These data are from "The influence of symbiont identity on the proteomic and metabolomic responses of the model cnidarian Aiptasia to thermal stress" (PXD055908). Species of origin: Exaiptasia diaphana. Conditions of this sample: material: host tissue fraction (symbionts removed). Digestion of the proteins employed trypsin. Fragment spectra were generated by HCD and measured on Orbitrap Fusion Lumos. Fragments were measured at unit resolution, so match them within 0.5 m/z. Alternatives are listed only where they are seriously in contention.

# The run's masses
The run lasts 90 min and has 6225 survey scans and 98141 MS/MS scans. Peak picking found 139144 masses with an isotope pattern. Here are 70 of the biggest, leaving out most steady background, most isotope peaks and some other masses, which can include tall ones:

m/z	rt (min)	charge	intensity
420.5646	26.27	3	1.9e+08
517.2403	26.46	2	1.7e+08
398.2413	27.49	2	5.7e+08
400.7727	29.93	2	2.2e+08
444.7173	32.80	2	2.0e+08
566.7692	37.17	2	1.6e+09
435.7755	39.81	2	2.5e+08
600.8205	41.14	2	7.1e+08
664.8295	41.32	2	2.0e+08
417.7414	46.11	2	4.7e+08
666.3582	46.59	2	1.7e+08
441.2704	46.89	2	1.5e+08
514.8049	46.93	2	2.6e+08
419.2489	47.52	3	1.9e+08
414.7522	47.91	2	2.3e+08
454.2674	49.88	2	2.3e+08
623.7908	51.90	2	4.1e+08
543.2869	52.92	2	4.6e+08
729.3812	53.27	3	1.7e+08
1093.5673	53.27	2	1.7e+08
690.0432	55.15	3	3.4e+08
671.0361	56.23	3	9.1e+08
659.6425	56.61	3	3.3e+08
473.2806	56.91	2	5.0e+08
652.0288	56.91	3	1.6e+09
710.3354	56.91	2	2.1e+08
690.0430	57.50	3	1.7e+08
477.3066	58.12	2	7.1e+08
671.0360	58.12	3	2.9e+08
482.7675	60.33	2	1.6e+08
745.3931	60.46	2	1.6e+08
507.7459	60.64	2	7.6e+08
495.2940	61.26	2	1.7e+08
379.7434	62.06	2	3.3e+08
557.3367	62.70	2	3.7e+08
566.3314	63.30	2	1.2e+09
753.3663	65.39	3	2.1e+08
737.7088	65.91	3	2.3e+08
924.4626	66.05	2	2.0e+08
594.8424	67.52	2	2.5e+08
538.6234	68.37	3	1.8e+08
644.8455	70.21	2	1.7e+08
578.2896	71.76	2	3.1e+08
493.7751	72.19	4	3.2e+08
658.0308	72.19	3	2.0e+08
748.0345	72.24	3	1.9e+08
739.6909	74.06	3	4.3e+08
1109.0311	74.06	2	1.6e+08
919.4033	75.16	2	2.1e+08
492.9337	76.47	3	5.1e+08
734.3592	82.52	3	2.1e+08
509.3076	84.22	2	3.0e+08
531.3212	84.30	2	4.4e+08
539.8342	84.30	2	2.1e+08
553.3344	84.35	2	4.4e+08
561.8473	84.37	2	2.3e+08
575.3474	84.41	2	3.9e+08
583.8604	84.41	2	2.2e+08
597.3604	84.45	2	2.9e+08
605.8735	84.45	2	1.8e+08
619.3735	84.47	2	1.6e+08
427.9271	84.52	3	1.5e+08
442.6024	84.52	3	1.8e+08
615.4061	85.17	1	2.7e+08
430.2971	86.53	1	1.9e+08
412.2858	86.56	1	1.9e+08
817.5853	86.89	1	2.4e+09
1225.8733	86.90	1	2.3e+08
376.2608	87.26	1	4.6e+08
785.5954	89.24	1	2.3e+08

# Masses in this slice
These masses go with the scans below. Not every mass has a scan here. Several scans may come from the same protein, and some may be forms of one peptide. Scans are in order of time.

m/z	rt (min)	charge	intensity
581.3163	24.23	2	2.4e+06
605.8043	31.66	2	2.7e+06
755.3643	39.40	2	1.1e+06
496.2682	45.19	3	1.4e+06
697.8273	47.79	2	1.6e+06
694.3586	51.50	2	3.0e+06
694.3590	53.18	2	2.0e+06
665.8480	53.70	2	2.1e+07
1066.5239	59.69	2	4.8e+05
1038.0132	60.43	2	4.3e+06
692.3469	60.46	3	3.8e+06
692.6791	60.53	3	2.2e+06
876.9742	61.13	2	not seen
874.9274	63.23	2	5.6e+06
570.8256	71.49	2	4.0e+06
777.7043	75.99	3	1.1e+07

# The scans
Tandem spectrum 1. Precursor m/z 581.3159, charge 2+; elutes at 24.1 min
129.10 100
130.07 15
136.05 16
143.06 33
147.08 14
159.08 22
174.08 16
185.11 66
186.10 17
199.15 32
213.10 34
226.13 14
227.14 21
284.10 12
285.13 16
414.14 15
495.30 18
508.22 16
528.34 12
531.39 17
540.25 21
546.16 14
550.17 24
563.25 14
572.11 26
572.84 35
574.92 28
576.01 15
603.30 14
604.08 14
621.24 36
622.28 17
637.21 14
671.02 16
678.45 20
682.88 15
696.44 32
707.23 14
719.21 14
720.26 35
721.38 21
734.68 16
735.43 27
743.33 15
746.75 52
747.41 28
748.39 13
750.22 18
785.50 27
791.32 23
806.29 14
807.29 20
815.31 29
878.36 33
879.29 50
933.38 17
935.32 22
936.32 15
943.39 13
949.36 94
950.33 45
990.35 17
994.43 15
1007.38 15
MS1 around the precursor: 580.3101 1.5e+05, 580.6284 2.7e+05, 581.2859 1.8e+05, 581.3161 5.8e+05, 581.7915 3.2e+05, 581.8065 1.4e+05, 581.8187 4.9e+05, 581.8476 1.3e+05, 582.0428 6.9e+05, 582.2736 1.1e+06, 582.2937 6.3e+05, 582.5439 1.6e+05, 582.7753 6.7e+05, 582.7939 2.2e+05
ID: VIASAVANSSSR
Probability correct: 99%
Source protein: Peptidase M24 domain-containing protein (A0A913WWG4)
What each peak is:
129.10 100 unassigned
130.07 15 unassigned
136.05 16 unassigned
143.06 33 unassigned
147.08 14 unassigned
159.08 22 unassigned
174.08 16 unassigned
185.11 66 a2
186.10 17 unassigned
199.15 32 unassigned
213.10 34 b2
226.13 14 unassigned
227.14 21 unassigned
284.10 12 b3
285.13 16 unassigned
414.14 15 a5
495.30 18 unassigned
508.22 16 unassigned
528.34 12 unassigned
531.39 17 unassigned
540.25 21 unassigned
546.16 14 unassigned
550.17 24 y5
563.25 14 unassigned
572.11 26 precursor-H2O(2+)
572.84 35 unassigned
574.92 28 unassigned
576.01 15 unassigned
603.30 14 unassigned
604.08 14 unassigned
621.24 36 y6
622.28 17 y6 M+1
637.21 14 unassigned
671.02 16 unassigned
678.45 20 unassigned
682.88 15 unassigned
696.44 32 unassigned
707.23 14 unassigned
719.21 14 unassigned
720.26 35 y7
721.38 21 y7 M+1
734.68 16 unassigned
735.43 27 unassigned
743.33 15 unassigned
746.75 52 unassigned
747.41 28 unassigned
748.39 13 unassigned
750.22 18 unassigned
785.50 27 unassigned
791.32 23 y8
806.29 14 unassigned
807.29 20 unassigned
815.31 29 unassigned
878.36 33 y9
879.29 50 unassigned
933.38 17 unassigned
935.32 22 unassigned
936.32 15 unassigned
943.39 13 unassigned
949.36 94 y10
950.33 45 y10 M+1
990.35 17 unassigned
994.43 15 unassigned
1007.38 15 unassigned

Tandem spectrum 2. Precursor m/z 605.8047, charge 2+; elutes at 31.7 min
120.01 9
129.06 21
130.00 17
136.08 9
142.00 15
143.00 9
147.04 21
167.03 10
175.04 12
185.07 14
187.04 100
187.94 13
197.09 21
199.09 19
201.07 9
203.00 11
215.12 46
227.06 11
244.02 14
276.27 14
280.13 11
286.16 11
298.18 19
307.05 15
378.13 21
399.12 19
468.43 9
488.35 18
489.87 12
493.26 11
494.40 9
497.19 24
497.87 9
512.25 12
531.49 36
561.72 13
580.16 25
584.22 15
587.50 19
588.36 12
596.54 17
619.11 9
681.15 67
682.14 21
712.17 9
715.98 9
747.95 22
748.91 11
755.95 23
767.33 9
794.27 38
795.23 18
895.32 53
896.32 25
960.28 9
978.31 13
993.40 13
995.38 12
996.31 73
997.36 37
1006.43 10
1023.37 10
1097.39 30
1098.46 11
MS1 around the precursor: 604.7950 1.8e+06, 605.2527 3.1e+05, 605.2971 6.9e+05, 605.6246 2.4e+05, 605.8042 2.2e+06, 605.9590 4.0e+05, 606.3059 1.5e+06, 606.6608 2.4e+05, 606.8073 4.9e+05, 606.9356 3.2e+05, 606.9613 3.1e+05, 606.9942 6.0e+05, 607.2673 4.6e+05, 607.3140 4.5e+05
ID: ITTTLTSDAC[Carbamidomethyl]K
Probability correct: 99%
Source protein: P/Homo B domain-containing protein (A0A913X931)
What each peak is:
120.01 9 unassigned
129.06 21 y1-H2O
130.00 17 unassigned
136.08 9 unassigned
142.00 15 unassigned
143.00 9 unassigned
147.04 21 y1
167.03 10 unassigned
175.04 12 unassigned
185.07 14 unassigned
187.04 100 a2
187.94 13 unassigned
197.09 21 b2-H2O
199.09 19 unassigned
201.07 9 unassigned
203.00 11 unassigned
215.12 46 b2
227.06 11 unassigned
244.02 14 unassigned
276.27 14 unassigned
280.13 11 unassigned
286.16 11 unassigned
298.18 19 b3-H2O
307.05 15 y2
378.13 21 y3
399.12 19 b4-H2O
468.43 9 unassigned
488.35 18 unassigned
489.87 12 unassigned
493.26 11 y4
494.40 9 unassigned
497.19 24 unassigned
497.87 9 unassigned
512.25 12 b5-H2O
531.49 36 unassigned
561.72 13 unassigned
580.16 25 y5
584.22 15 unassigned
587.50 19 unassigned
588.36 12 unassigned
596.54 17 unassigned
619.11 9 unassigned
681.15 67 y6
682.14 21 y6 M+1
712.17 9 unassigned
715.98 9 unassigned
747.95 22 unassigned
748.91 11 unassigned
755.95 23 unassigned
767.33 9 unassigned
794.27 38 y7
795.23 18 y7 M+1
895.32 53 y8
896.32 25 y8 M+1
960.28 9 unassigned
978.31 13 unassigned
993.40 13 unassigned
995.38 12 unassigned
996.31 73 y9
997.36 37 y9 M+1
1006.43 10 unassigned
1023.37 10 unassigned
1097.39 30 y10
1098.46 11 y10 M+1

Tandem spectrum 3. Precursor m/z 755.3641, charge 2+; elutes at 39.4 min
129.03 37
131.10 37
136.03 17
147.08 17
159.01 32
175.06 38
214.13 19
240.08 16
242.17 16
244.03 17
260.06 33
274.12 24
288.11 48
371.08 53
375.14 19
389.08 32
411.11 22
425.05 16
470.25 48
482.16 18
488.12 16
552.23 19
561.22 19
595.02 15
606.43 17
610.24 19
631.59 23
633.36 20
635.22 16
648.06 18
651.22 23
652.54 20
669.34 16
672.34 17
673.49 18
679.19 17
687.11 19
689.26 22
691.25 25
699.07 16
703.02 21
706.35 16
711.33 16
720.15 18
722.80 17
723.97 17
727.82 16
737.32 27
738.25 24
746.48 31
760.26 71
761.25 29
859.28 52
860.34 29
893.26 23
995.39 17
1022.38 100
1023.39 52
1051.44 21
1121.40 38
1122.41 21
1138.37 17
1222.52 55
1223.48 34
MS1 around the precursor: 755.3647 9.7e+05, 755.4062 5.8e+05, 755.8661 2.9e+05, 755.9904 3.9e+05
ID: [Carbamidomethyl]-TETVYVAQADAER
Probability correct: 65%
Alternative assignments: TE[Carbamidomethyl]TVYVAQADAER (20%)
Source protein: Band 7 domain-containing protein (A0A913WYE1)
What each peak is for the leading candidate:
129.03 37 unassigned
131.10 37 a1
136.03 17 Y immonium
147.08 17 unassigned
159.01 32 b1
175.06 38 y1
214.13 19 unassigned
240.08 16 unassigned
242.17 16 unassigned
244.03 17 unassigned
260.06 33 a2
274.12 24 unassigned
288.11 48 b2
371.08 53 b3-H2O
375.14 19 y3
389.08 32 b3
411.11 22 unassigned
425.05 16 unassigned
470.25 48 unassigned
482.16 18 unassigned
488.12 16 b4
552.23 19 unassigned
561.22 19 y5
595.02 15 unassigned
606.43 17 unassigned
610.24 19 unassigned
631.59 23 unassigned
633.36 20 unassigned
635.22 16 unassigned
648.06 18 unassigned
651.22 23 b5
652.54 20 unassigned
669.34 16 unassigned
672.34 17 unassigned
673.49 18 unassigned
679.19 17 unassigned
687.11 19 unassigned
689.26 22 y6
691.25 25 unassigned
699.07 16 unassigned
703.02 21 unassigned
706.35 16 unassigned
711.33 16 unassigned
720.15 18 unassigned
722.80 17 unassigned
723.97 17 unassigned
727.82 16 unassigned
737.32 27 unassigned
738.25 24 unassigned
746.48 31 precursor-H2O(2+)
760.26 71 y7
761.25 29 y7 M+1
859.28 52 y8
860.34 29 y8 M+1
893.26 23 unassigned
995.39 17 unassigned
1022.38 100 y9
1023.39 52 y9 M+1
1051.44 21 unassigned
1121.40 38 y10
1122.41 21 y10 M+1
1138.37 17 unassigned
1222.52 55 y11
1223.48 34 y11 M+1

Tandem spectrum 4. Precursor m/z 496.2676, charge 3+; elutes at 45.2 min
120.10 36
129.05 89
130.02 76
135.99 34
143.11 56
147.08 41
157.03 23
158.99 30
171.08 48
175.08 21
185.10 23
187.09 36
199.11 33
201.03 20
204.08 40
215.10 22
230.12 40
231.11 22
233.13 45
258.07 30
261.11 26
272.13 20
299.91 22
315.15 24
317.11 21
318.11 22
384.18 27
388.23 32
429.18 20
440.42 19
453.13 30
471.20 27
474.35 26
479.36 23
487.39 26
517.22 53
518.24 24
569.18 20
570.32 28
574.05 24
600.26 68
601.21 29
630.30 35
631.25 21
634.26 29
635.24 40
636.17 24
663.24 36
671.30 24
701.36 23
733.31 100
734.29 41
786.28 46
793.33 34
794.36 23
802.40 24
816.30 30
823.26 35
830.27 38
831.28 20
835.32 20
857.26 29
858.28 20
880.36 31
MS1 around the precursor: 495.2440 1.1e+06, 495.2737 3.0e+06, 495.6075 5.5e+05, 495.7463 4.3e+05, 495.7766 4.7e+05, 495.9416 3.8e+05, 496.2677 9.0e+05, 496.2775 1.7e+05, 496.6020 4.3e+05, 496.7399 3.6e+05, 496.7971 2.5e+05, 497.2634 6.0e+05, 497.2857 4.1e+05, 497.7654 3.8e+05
ID: RVGASEADAIEAIGK
Probability correct: 99%
Source protein: Band 7 domain-containing protein (A0A913WYE1)
What each peak is:
120.10 36 unassigned
129.05 89 a1 or y1-H2O
130.02 76 unassigned
135.99 34 unassigned
143.11 56 unassigned
147.08 41 y1
157.03 23 b3(2+)
158.99 30 unassigned
171.08 48 unassigned
175.08 21 unassigned
185.10 23 unassigned
187.09 36 unassigned
199.11 33 unassigned
201.03 20 unassigned
204.08 40 y2
215.10 22 unassigned
230.12 40 unassigned
231.11 22 unassigned
233.13 45 unassigned
258.07 30 unassigned
261.11 26 unassigned
272.13 20 unassigned
299.91 22 unassigned
315.15 24 unassigned
317.11 21 y3
318.11 22 unassigned
384.18 27 b4
388.23 32 y4
429.18 20 b9(2+)
440.42 19 unassigned
453.13 30 b5-H2O
471.20 27 b5
474.35 26 unassigned
479.36 23 unassigned
487.39 26 unassigned
517.22 53 y5
518.24 24 y5 M+1
569.18 20 unassigned
570.32 28 unassigned
574.05 24 unassigned
600.26 68 b6
601.21 29 b6 M+1
630.30 35 y6
631.25 21 unassigned
634.26 29 unassigned
635.24 40 unassigned
636.17 24 unassigned
663.24 36 unassigned
671.30 24 b7
701.36 23 y7
733.31 100 unassigned
734.29 41 unassigned
786.28 46 b8
793.33 34 unassigned
794.36 23 unassigned
802.40 24 unassigned
816.30 30 y8
823.26 35 unassigned
830.27 38 unassigned
831.28 20 unassigned
835.32 20 unassigned
857.26 29 b9
858.28 20 b9 M+1
880.36 31 unassigned

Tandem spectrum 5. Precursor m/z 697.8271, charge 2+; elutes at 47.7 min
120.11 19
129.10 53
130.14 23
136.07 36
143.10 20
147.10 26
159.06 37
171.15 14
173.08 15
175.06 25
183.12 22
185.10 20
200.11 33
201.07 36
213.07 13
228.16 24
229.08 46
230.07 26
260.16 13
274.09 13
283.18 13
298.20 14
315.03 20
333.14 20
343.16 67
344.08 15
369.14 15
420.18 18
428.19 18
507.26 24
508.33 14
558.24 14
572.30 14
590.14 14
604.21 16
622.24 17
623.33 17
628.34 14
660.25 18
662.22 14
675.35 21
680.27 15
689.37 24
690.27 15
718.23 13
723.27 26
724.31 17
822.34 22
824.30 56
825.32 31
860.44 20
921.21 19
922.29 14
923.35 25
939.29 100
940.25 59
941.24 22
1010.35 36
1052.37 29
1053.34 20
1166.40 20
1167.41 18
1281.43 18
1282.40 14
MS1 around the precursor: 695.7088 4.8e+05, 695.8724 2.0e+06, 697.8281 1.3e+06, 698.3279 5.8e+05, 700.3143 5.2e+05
ID: IDNLDTTDSSWK
Probability correct: 99%
Source protein: P/Homo B domain-containing protein (A0A913X931)
What each peak is:
120.11 19 unassigned
129.10 53 y1-H2O
130.14 23 unassigned
136.07 36 unassigned
143.10 20 unassigned
147.10 26 y1
159.06 37 W immonium
171.15 14 unassigned
173.08 15 unassigned
175.06 25 unassigned
183.12 22 unassigned
185.10 20 unassigned
200.11 33 unassigned
201.07 36 a2
213.07 13 unassigned
228.16 24 unassigned
229.08 46 b2
230.07 26 unassigned
260.16 13 unassigned
274.09 13 unassigned
283.18 13 unassigned
298.20 14 unassigned
315.03 20 a3
333.14 20 y2
343.16 67 b3
344.08 15 unassigned
369.14 15 unassigned
420.18 18 y3
428.19 18 a4
507.26 24 y4
508.33 14 unassigned
558.24 14 unassigned
572.30 14 unassigned
590.14 14 unassigned
604.21 16 y5-H2O
622.24 17 y5
623.33 17 unassigned
628.34 14 unassigned
660.25 18 unassigned
662.22 14 unassigned
675.35 21 unassigned
680.27 15 unassigned
689.37 24 unassigned
690.27 15 unassigned
718.23 13 unassigned
723.27 26 y6
724.31 17 unassigned
822.34 22 unassigned
824.30 56 y7
825.32 31 y7 M+1
860.44 20 unassigned
921.21 19 unassigned
922.29 14 unassigned
923.35 25 unassigned
939.29 100 y8
940.25 59 y8 M+1
941.24 22 unassigned
1010.35 36 unassigned
1052.37 29 y9
1053.34 20 y9 M+1
1166.40 20 y10
1167.41 18 y10 M+1
1281.43 18 y11
1282.40 14 y11 M+1

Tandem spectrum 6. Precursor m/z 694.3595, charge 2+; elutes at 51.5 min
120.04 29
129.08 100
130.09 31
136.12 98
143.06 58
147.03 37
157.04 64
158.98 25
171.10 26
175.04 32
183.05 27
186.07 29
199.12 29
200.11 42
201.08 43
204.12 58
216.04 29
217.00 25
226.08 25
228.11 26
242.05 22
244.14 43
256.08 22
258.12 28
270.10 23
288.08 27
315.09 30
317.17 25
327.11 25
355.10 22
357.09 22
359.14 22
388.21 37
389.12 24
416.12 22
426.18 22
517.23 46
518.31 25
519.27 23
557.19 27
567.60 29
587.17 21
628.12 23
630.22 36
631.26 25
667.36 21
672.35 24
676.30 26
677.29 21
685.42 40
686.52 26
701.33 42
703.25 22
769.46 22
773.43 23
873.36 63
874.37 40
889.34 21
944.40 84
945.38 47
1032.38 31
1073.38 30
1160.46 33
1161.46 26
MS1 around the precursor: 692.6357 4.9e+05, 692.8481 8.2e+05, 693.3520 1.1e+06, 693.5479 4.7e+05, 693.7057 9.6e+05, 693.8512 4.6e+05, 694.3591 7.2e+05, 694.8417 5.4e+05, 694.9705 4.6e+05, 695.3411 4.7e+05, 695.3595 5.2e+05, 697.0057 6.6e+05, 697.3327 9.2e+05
Relative to scan 4, this peptide measures about 99.08 Da lighter. Recurring here: scan 4's y1, y2, y3, y4, y5, y6 and y7.
ID: VGASEAD[Carbamidomethyl]AIEAIGK
Probability correct: 75%
Source protein: Band 7 domain-containing protein (A0A913WYE1), if the peptide is right
What each peak is:
120.04 29 unassigned
129.08 100 a2 or y1-H2O
130.09 31 unassigned
136.12 98 unassigned
143.06 58 unassigned
147.03 37 y1
157.04 64 b2
158.98 25 unassigned
171.10 26 unassigned
175.04 32 unassigned
183.05 27 unassigned
186.07 29 y2-H2O
199.12 29 unassigned
200.11 42 a3
201.08 43 unassigned
204.12 58 y2
216.04 29 unassigned
217.00 25 unassigned
226.08 25 unassigned
228.11 26 b3
242.05 22 unassigned
244.14 43 unassigned
256.08 22 unassigned
258.12 28 unassigned
270.10 23 unassigned
288.08 27 unassigned
315.09 30 b4
317.17 25 y3
327.11 25 unassigned
355.10 22 unassigned
357.09 22 unassigned
359.14 22 unassigned
388.21 37 y4
389.12 24 unassigned
416.12 22 a5
426.18 22 b5-H2O
517.23 46 y5
518.31 25 unassigned
519.27 23 unassigned
557.19 27 unassigned
567.60 29 unassigned
587.17 21 unassigned
628.12 23 unassigned
630.22 36 y6
631.26 25 unassigned
667.36 21 unassigned
672.35 24 unassigned
676.30 26 unassigned
677.29 21 unassigned
685.42 40 precursor-H2O(2+)
686.52 26 unassigned
701.33 42 y7
703.25 22 unassigned
769.46 22 unassigned
773.43 23 unassigned
873.36 63 y8
874.37 40 y8 M+1
889.34 21 unassigned
944.40 84 y9
945.38 47 y9 M+1
1032.38 31 unassigned
1073.38 30 y10
1160.46 33 y11
1161.46 26 y11 M+1

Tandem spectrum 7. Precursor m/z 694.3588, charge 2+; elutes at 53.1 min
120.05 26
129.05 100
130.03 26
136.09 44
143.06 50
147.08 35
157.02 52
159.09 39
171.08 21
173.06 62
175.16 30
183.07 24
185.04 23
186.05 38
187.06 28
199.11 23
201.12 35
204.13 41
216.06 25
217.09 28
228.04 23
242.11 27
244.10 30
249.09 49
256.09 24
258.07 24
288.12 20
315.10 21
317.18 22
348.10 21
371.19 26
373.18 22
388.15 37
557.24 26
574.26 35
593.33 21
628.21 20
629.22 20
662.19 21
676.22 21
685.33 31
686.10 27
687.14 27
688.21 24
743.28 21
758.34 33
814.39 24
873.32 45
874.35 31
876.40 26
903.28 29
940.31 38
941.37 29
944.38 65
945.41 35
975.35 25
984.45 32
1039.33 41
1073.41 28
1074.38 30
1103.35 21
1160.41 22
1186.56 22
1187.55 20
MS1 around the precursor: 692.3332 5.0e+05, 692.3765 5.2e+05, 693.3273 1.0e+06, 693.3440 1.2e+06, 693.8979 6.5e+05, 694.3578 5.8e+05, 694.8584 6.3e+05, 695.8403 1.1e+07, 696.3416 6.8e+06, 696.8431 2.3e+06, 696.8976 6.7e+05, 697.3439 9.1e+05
Compared with scan 4, this peptide measures about 99.08 Da lighter. Recurring here: scan 4's y1, y2, y3 and y4.
ID: VGASEADAIE[Carbamidomethyl]AIGK
Probability correct: 90%
Source protein: Band 7 domain-containing protein (A0A913WYE1)
What each peak is:
120.05 26 unassigned
129.05 100 a2
130.03 26 unassigned
136.09 44 unassigned
143.06 50 unassigned
147.08 35 y1
157.02 52 b2
159.09 39 unassigned
171.08 21 unassigned
173.06 62 unassigned
175.16 30 unassigned
183.07 24 unassigned
185.04 23 unassigned
186.05 38 y2-H2O
187.06 28 unassigned
199.11 23 unassigned
201.12 35 unassigned
204.13 41 y2
216.06 25 unassigned
217.09 28 unassigned
228.04 23 b3
242.11 27 unassigned
244.10 30 unassigned
249.09 49 unassigned
256.09 24 unassigned
258.07 24 unassigned
288.12 20 unassigned
315.10 21 b4
317.18 22 y3
348.10 21 unassigned
371.19 26 y4-NH3
373.18 22 unassigned
388.15 37 y4
557.24 26 y5-NH3
574.26 35 y5
593.33 21 unassigned
628.21 20 unassigned
629.22 20 unassigned
662.19 21 unassigned
676.22 21 unassigned
685.33 31 precursor-H2O(2+)
686.10 27 unassigned
687.14 27 unassigned
688.21 24 unassigned
743.28 21 unassigned
758.34 33 y7
814.39 24 b9
873.32 45 y8
874.35 31 y8 M+1
876.40 26 unassigned
903.28 29 unassigned
940.31 38 unassigned
941.37 29 unassigned
944.38 65 y9
945.41 35 y9 M+1
975.35 25 unassigned
984.45 32 unassigned
1039.33 41 unassigned
1073.41 28 y10
1074.38 30 unassigned
1103.35 21 unassigned
1160.41 22 y11
1186.56 22 unassigned
1187.55 20 unassigned

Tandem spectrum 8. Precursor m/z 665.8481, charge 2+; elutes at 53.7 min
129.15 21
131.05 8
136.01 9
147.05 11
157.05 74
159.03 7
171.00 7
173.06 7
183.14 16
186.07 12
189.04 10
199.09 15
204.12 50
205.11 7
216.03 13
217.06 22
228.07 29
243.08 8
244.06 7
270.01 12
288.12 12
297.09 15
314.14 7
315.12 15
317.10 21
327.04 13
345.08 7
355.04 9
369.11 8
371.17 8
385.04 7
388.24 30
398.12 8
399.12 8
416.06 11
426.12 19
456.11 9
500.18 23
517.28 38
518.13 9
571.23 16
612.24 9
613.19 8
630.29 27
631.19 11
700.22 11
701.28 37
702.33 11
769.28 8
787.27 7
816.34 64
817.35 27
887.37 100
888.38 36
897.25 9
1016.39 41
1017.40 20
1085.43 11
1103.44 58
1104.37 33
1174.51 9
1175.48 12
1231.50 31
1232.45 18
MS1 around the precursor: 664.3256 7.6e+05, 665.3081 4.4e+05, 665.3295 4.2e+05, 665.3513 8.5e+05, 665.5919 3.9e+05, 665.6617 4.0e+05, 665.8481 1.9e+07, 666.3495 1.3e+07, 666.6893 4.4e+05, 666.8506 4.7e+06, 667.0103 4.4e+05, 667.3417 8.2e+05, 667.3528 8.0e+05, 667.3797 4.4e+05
Compared with scan 7, the neutral mass is about 57.02 Da lighter. The peaks in common include that scan's b2, b3, b4, y1, y2, y3 and y4. Moved by the same mass: scan 7's y5 to 517.28, y7 to 701.28, y8 to 816.34, y9 to 887.37, y10 to 1016.39.
ID: VGASEADAIEAIGK
Probability correct: 99%
Source protein: Band 7 domain-containing protein (A0A913WYE1)
What each peak is:
129.15 21 a2 or y1-H2O
131.05 8 unassigned
136.01 9 unassigned
147.05 11 y1
157.05 74 b2
159.03 7 unassigned
171.00 7 unassigned
173.06 7 unassigned
183.14 16 unassigned
186.07 12 y2-H2O
189.04 10 unassigned
199.09 15 unassigned
204.12 50 y2
205.11 7 unassigned
216.03 13 unassigned
217.06 22 unassigned
228.07 29 b3
243.08 8 unassigned
244.06 7 unassigned
270.01 12 unassigned
288.12 12 unassigned
297.09 15 b4-H2O
314.14 7 unassigned
315.12 15 b4
317.10 21 y3
327.04 13 unassigned
345.08 7 unassigned
355.04 9 unassigned
369.11 8 unassigned
371.17 8 y4-NH3
385.04 7 unassigned
388.24 30 y4
398.12 8 unassigned
399.12 8 unassigned
416.06 11 a5
426.12 19 b5-H2O
456.11 9 unassigned
500.18 23 y5-NH3
517.28 38 y5
518.13 9 y5 M+1
571.23 16 unassigned
612.24 9 y6-H2O or b7-H2O
613.19 8 unassigned
630.29 27 y6
631.19 11 y6 M+1
700.22 11 unassigned
701.28 37 y7
702.33 11 y7 M+1
769.28 8 unassigned
787.27 7 unassigned
816.34 64 y8
817.35 27 y8 M+1
887.37 100 y9
888.38 36 y9 M+1
897.25 9 unassigned
1016.39 41 y10
1017.40 20 y10 M+1
1085.43 11 y11-H2O
1103.44 58 y11
1104.37 33 y11 M+1
1174.51 9 y12
1175.48 12 unassigned
1231.50 31 y13
1232.45 18 y13 M+1

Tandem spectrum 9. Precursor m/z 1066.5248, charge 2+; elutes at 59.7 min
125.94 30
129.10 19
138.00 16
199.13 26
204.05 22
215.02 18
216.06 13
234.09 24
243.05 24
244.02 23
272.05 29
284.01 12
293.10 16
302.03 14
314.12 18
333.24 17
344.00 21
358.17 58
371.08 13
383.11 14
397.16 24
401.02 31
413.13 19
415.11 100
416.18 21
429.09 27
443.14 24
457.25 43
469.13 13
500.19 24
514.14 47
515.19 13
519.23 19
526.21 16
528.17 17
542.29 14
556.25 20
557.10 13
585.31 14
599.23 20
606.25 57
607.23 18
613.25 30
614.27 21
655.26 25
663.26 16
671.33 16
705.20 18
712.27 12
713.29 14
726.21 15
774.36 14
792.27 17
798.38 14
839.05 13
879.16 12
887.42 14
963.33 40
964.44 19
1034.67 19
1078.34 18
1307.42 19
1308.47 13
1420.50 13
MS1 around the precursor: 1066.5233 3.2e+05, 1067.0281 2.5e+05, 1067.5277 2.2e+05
ID: IED[Carbamidomethyl]VVVINDDGNSVSGEVSK
Probability correct: 35%
Alternative assignments: [Carbamidomethyl]-IEDVVVINDDGNSVSGEVSK (20%)
Source protein: Band 7 domain-containing protein (A0A913WYE1), if the peptide is right
What each peak is for the leading candidate:
125.94 30 unassigned
129.10 19 y1-H2O
138.00 16 unassigned
199.13 26 unassigned
204.05 22 unassigned
215.02 18 a2
216.06 13 unassigned
234.09 24 y2
243.05 24 b2
244.02 23 unassigned
272.05 29 unassigned
284.01 12 unassigned
293.10 16 unassigned
302.03 14 unassigned
314.12 18 unassigned
333.24 17 y3
344.00 21 unassigned
358.17 58 unassigned
371.08 13 unassigned
383.11 14 unassigned
397.16 24 b3-H2O
401.02 31 unassigned
413.13 19 unassigned
415.11 100 b3
416.18 21 b3 M+1
429.09 27 unassigned
443.14 24 unassigned
457.25 43 unassigned
469.13 13 unassigned
500.19 24 unassigned
514.14 47 b4
515.19 13 b4 M+1
519.23 19 y5
526.21 16 unassigned
528.17 17 unassigned
542.29 14 unassigned
556.25 20 unassigned
557.10 13 unassigned
585.31 14 a5
599.23 20 unassigned
606.25 57 y6
607.23 18 y6 M+1
613.25 30 b5
614.27 21 unassigned
655.26 25 unassigned
663.26 16 unassigned
671.33 16 unassigned
705.20 18 y7
712.27 12 b6
713.29 14 unassigned
726.21 15 unassigned
774.36 14 y8-H2O
792.27 17 y8
798.38 14 unassigned
839.05 13 unassigned
879.16 12 unassigned
887.42 14 unassigned
963.33 40 y10
964.44 19 y10 M+1
1034.67 19 unassigned
1078.34 18 y11
1307.42 19 y13
1308.47 13 y13 M+1
1420.50 13 y14

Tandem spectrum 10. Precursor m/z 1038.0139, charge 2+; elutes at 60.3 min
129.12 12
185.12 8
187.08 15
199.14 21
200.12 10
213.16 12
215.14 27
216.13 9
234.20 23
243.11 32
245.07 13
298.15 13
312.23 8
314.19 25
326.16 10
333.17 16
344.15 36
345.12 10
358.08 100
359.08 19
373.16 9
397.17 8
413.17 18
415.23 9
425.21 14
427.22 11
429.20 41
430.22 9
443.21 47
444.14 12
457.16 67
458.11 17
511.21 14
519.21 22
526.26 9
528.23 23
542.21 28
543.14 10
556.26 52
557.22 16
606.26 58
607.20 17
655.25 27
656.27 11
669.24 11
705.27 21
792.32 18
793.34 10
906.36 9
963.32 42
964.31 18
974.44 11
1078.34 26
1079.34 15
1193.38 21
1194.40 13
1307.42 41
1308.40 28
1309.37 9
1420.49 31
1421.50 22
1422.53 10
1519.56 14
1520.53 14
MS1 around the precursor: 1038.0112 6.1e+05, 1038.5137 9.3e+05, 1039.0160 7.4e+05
ID: IEDVVVINDDGNSVSGEVSK
Probability correct: 99%
Source protein: Band 7 domain-containing protein (A0A913WYE1)
What each peak is:
129.12 12 y1-H2O
185.12 8 unassigned
187.08 15 unassigned
199.14 21 unassigned
200.12 10 unassigned
213.16 12 unassigned
215.14 27 a2
216.13 9 unassigned
234.20 23 y2
243.11 32 b2
245.07 13 unassigned
298.15 13 unassigned
312.23 8 unassigned
314.19 25 unassigned
326.16 10 unassigned
333.17 16 y3
344.15 36 unassigned
345.12 10 unassigned
358.08 100 b3
359.08 19 b3 M+1
373.16 9 unassigned
397.17 8 unassigned
413.17 18 unassigned
415.23 9 unassigned
425.21 14 unassigned
427.22 11 unassigned
429.20 41 a4
430.22 9 unassigned
443.21 47 unassigned
444.14 12 unassigned
457.16 67 b4
458.11 17 b4 M+1
511.21 14 unassigned
519.21 22 y5
526.26 9 unassigned
528.23 23 a5
542.21 28 unassigned
543.14 10 unassigned
556.26 52 b5
557.22 16 b5 M+1
606.26 58 y6
607.20 17 y6 M+1
655.25 27 b6
656.27 11 b6 M+1
669.24 11 unassigned
705.27 21 y7
792.32 18 y8
793.34 10 y8 M+1
906.36 9 y9
963.32 42 y10
964.31 18 y10 M+1
974.44 11 unassigned
1078.34 26 y11
1079.34 15 y11 M+1
1193.38 21 y12
1194.40 13 y12 M+1
1307.42 41 y13
1308.40 28 y13 M+1
1309.37 9 unassigned
1420.49 31 y14
1421.50 22 y14 M+1
1422.53 10 unassigned
1519.56 14 y15
1520.53 14 y15 M+1

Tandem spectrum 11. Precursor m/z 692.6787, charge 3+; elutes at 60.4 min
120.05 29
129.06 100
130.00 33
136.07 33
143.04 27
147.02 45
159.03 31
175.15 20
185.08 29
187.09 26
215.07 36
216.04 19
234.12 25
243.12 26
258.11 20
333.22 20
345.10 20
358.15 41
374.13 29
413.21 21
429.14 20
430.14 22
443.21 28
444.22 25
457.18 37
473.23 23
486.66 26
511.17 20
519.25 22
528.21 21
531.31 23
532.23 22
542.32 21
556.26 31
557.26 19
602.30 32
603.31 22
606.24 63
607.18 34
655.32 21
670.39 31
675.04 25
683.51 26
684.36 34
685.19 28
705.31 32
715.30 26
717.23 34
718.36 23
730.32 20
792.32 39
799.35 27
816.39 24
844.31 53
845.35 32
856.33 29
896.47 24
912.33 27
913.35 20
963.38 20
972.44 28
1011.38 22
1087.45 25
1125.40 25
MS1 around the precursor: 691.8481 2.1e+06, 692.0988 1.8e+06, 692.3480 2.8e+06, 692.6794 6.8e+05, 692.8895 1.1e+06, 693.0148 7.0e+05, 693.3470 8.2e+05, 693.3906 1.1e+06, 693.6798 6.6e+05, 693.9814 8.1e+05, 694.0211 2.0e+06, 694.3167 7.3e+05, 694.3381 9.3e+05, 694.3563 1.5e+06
ID: IEDVVVINDDGNSVSGEVSK as its M+1 isotope
Probability correct: 99%
Source protein: Band 7 domain-containing protein (A0A913WYE1)
What each peak is:
120.05 29 unassigned
129.06 100 y1-H2O
130.00 33 unassigned
136.07 33 unassigned
143.04 27 unassigned
147.02 45 y1
159.03 31 unassigned
175.15 20 unassigned
185.08 29 unassigned
187.09 26 unassigned
215.07 36 a2
216.04 19 unassigned
234.12 25 y2
243.12 26 b2
258.11 20 unassigned
333.22 20 y3
345.10 20 unassigned
358.15 41 b3
374.13 29 unassigned
413.21 21 unassigned
429.14 20 a4
430.14 22 unassigned
443.21 28 unassigned
444.22 25 unassigned
457.18 37 b4
473.23 23 unassigned
486.66 26 unassigned
511.17 20 unassigned
519.25 22 y5
528.21 21 a5
531.31 23 unassigned
532.23 22 unassigned
542.32 21 unassigned
556.26 31 b5
557.26 19 unassigned
602.30 32 unassigned
603.31 22 unassigned
606.24 63 y6
607.18 34 unassigned
655.32 21 b6
670.39 31 unassigned
675.04 25 unassigned
683.51 26 unassigned
684.36 34 unassigned
685.19 28 unassigned
705.31 32 y7
715.30 26 unassigned
717.23 34 unassigned
718.36 23 unassigned
730.32 20 unassigned
792.32 39 y8
799.35 27 unassigned
816.39 24 unassigned
844.31 53 unassigned
845.35 32 unassigned
856.33 29 unassigned
896.47 24 unassigned
912.33 27 unassigned
913.35 20 unassigned
963.38 20 y10
972.44 28 y19-H2O(2+)
1011.38 22 unassigned
1087.45 25 unassigned
1125.40 25 unassigned

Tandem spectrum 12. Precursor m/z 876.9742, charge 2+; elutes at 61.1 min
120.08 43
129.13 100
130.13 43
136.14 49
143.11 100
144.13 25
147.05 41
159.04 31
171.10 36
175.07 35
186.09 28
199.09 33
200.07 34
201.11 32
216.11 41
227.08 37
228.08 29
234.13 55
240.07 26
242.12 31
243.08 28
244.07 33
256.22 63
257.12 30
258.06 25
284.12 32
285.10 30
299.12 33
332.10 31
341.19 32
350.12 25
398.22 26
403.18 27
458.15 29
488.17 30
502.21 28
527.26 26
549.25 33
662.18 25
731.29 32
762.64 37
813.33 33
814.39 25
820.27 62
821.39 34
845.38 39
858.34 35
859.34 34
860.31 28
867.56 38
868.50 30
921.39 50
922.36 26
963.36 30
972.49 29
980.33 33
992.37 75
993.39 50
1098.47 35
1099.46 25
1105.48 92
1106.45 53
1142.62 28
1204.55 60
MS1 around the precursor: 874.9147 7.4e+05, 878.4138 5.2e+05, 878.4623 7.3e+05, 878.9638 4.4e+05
ID: VAQSYVIATGTTLDVSK
Probability correct: 99%
Source protein: Large ribosomal subunit protein eL6 (A0A913Y9T0)
What each peak is:
120.08 43 unassigned
129.13 100 unassigned
130.13 43 unassigned
136.14 49 Y immonium
143.11 100 a2
144.13 25 unassigned
147.05 41 y1
159.04 31 unassigned
171.10 36 b2
175.07 35 unassigned
186.09 28 unassigned
199.09 33 unassigned
200.07 34 unassigned
201.11 32 unassigned
216.11 41 unassigned
227.08 37 unassigned
228.08 29 unassigned
234.13 55 y2
240.07 26 unassigned
242.12 31 unassigned
243.08 28 unassigned
244.07 33 unassigned
256.22 63 unassigned
257.12 30 unassigned
258.06 25 unassigned
284.12 32 unassigned
285.10 30 unassigned
299.12 33 b3
332.10 31 unassigned
341.19 32 unassigned
350.12 25 unassigned
398.22 26 unassigned
403.18 27 unassigned
458.15 29 unassigned
488.17 30 unassigned
502.21 28 unassigned
527.26 26 unassigned
549.25 33 b5
662.18 25 y6
731.29 32 unassigned
762.64 37 unassigned
813.33 33 unassigned
814.39 25 unassigned
820.27 62 y8
821.39 34 y8 M+1
845.38 39 unassigned
858.34 35 unassigned
859.34 34 unassigned
860.31 28 unassigned
867.56 38 unassigned
868.50 30 unassigned
921.39 50 y9
922.36 26 y9 M+1
963.36 30 unassigned
972.49 29 b10-H2O
980.33 33 unassigned
992.37 75 y10
993.39 50 y10 M+1
1098.47 35 unassigned
1099.46 25 unassigned
1105.48 92 y11
1106.45 53 y11 M+1
1142.62 28 unassigned
1204.55 60 y12

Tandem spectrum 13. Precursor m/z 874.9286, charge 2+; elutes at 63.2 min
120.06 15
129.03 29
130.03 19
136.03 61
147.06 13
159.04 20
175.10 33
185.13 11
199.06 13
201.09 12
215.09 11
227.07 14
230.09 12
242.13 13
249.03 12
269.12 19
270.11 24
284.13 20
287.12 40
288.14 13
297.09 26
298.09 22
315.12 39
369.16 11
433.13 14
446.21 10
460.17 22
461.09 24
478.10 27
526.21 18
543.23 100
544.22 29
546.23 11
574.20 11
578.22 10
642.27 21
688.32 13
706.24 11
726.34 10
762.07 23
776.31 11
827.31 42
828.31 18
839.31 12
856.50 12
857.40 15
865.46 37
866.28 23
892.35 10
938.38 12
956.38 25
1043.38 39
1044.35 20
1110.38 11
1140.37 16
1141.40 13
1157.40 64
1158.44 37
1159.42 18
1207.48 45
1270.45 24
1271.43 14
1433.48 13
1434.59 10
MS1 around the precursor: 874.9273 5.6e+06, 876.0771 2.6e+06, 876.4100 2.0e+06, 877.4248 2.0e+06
ID: QWYINSEGQVPGVDR as its M+1 isotope
Probability correct: 85%
Alternative assignments: QWYIN[Deamidated]SEGQVPGVDR (15%)
Source protein: P/Homo B domain-containing protein (A0A913X931)
What each peak is for the leading candidate:
120.06 15 unassigned
129.03 29 unassigned
130.03 19 unassigned
136.03 61 Y immonium
147.06 13 unassigned
159.04 20 W immonium
175.10 33 y1
185.13 11 unassigned
199.06 13 unassigned
201.09 12 unassigned
215.09 11 unassigned
227.07 14 unassigned
230.09 12 unassigned
242.13 13 unassigned
249.03 12 unassigned
269.12 19 unassigned
270.11 24 unassigned
284.13 20 unassigned
287.12 40 a2
288.14 13 unassigned
297.09 26 b2-H2O
298.09 22 unassigned
315.12 39 b2
369.16 11 unassigned
433.13 14 unassigned
446.21 10 y4
460.17 22 b3-H2O
461.09 24 b3-NH3
478.10 27 b3
526.21 18 y5-NH3
543.23 100 y5
544.22 29 y5 M+1
546.23 11 unassigned
574.20 11 b4-NH3
578.22 10 unassigned
642.27 21 y6
688.32 13 b5-NH3
706.24 11 unassigned
726.34 10 unassigned
762.07 23 unassigned
776.31 11 unassigned
827.31 42 y8
828.31 18 y8 M+1
839.31 12 unassigned
856.50 12 unassigned
857.40 15 unassigned
865.46 37 precursor-H2O(2+)
866.28 23 unassigned
892.35 10 unassigned
938.38 12 y9-H2O
956.38 25 y9
1043.38 39 y10
1044.35 20 y10 M+1
1110.38 11 unassigned
1140.37 16 unassigned
1141.40 13 unassigned
1157.40 64 y11
1158.44 37 y11 M+1
1159.42 18 unassigned
1207.48 45 unassigned
1270.45 24 y12
1271.43 14 y12 M+1
1433.48 13 y13
1434.59 10 y13 M+1

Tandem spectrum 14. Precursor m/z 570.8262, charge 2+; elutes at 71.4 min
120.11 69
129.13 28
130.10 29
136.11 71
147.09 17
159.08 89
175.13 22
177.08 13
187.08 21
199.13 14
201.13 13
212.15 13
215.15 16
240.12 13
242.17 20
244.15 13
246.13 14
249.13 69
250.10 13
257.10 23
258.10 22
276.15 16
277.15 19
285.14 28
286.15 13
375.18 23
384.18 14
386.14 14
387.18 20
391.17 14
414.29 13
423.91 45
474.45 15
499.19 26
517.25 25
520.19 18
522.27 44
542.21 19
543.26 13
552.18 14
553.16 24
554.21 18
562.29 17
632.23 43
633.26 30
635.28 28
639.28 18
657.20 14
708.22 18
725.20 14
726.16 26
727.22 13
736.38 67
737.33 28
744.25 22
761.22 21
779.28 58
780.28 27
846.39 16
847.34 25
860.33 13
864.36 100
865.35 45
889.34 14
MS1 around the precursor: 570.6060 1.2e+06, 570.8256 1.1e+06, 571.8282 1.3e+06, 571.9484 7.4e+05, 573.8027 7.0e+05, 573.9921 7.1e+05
ID: YLQTLFSLR
Probability correct: 95%
Source protein: Large ribosomal subunit protein eL6 (A0A913Y9T0)
What each peak is:
120.11 69 F immonium
129.13 28 unassigned
130.10 29 unassigned
136.11 71 unassigned
147.09 17 unassigned
159.08 89 unassigned
175.13 22 y1
177.08 13 unassigned
187.08 21 unassigned
199.13 14 unassigned
201.13 13 unassigned
212.15 13 unassigned
215.15 16 unassigned
240.12 13 unassigned
242.17 20 unassigned
244.15 13 unassigned
246.13 14 unassigned
249.13 69 a2
250.10 13 unassigned
257.10 23 unassigned
258.10 22 unassigned
276.15 16 unassigned
277.15 19 b2
285.14 28 unassigned
286.15 13 unassigned
375.18 23 y3
384.18 14 unassigned
386.14 14 unassigned
387.18 20 b3-H2O
391.17 14 unassigned
414.29 13 unassigned
423.91 45 unassigned
474.45 15 unassigned
499.19 26 unassigned
517.25 25 unassigned
520.19 18 unassigned
522.27 44 y4
542.21 19 unassigned
543.26 13 unassigned
552.18 14 unassigned
553.16 24 unassigned
554.21 18 unassigned
562.29 17 unassigned
632.23 43 unassigned
633.26 30 unassigned
635.28 28 y5
639.28 18 unassigned
657.20 14 unassigned
708.22 18 unassigned
725.20 14 unassigned
726.16 26 unassigned
727.22 13 unassigned
736.38 67 y6
737.33 28 y6 M+1
744.25 22 unassigned
761.22 21 unassigned
779.28 58 unassigned
780.28 27 unassigned
846.39 16 y7-H2O
847.34 25 unassigned
860.33 13 unassigned
864.36 100 y7
865.35 45 y7 M+1
889.34 14 unassigned

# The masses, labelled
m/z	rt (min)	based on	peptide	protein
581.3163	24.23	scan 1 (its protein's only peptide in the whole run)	VIASAVANSSSR	Peptidase M24 domain-containing protein (A0A913WWG4) (rests on one peptide)
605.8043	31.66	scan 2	ITTTLTSDAC[Carbamidomethyl]K	P/Homo B domain-containing protein (A0A913X931)
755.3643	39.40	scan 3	[Carbamidomethyl]-TETVYVAQADAER (site uncertain)	Band 7 domain-containing protein (A0A913WYE1)
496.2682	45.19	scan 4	RVGASEADAIEAIGK	Band 7 domain-containing protein (A0A913WYE1)
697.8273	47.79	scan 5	IDNLDTTDSSWK	P/Homo B domain-containing protein (A0A913X931)
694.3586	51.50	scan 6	VGASEAD[Carbamidomethyl]AIEAIGK (uncertain)	Band 7 domain-containing protein (A0A913WYE1), if the peptide is right
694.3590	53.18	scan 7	VGASEADAIE[Carbamidomethyl]AIGK	Band 7 domain-containing protein (A0A913WYE1)
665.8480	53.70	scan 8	VGASEADAIEAIGK	Band 7 domain-containing protein (A0A913WYE1)
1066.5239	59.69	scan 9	IED[Carbamidomethyl]VVVINDDGNSVSGEVSK (only a guess)	Band 7 domain-containing protein (A0A913WYE1), if the peptide is right
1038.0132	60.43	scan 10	IEDVVVINDDGNSVSGEVSK	Band 7 domain-containing protein (A0A913WYE1)
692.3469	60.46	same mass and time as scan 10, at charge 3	IEDVVVINDDGNSVSGEVSK	Band 7 domain-containing protein (A0A913WYE1)
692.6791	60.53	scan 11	IEDVVVINDDGNSVSGEVSK as its M+1 isotope	Band 7 domain-containing protein (A0A913WYE1)
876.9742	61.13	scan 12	VAQSYVIATGTTLDVSK	Large ribosomal subunit protein eL6 (A0A913Y9T0)
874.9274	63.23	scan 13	QWYINSEGQVPGVDR as its M+1 isotope	P/Homo B domain-containing protein (A0A913X931)
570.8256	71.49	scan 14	YLQTLFSLR	Large ribosomal subunit protein eL6 (A0A913Y9T0)
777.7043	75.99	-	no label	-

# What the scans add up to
- Scans 2, 5 and 13: 3 peptides of P/Homo B domain-containing protein (A0A913X931). These scans cover residues 154-168, 443-454 and 510-520 of its 702 residues.
- Scans 3, 4, 7, 8, 10 and 11: 4 peptides of Band 7 domain-containing protein (A0A913WYE1). These scans cover residues 306-318, 321-335 and 378-397 of its 427 residues. Scans 6 and 9 may belong here too.
- Scans 12 and 14: 2 peptides of Large ribosomal subunit protein eL6 (A0A913Y9T0). These scans cover residues 89-105 and 168-176 of its 186 residues.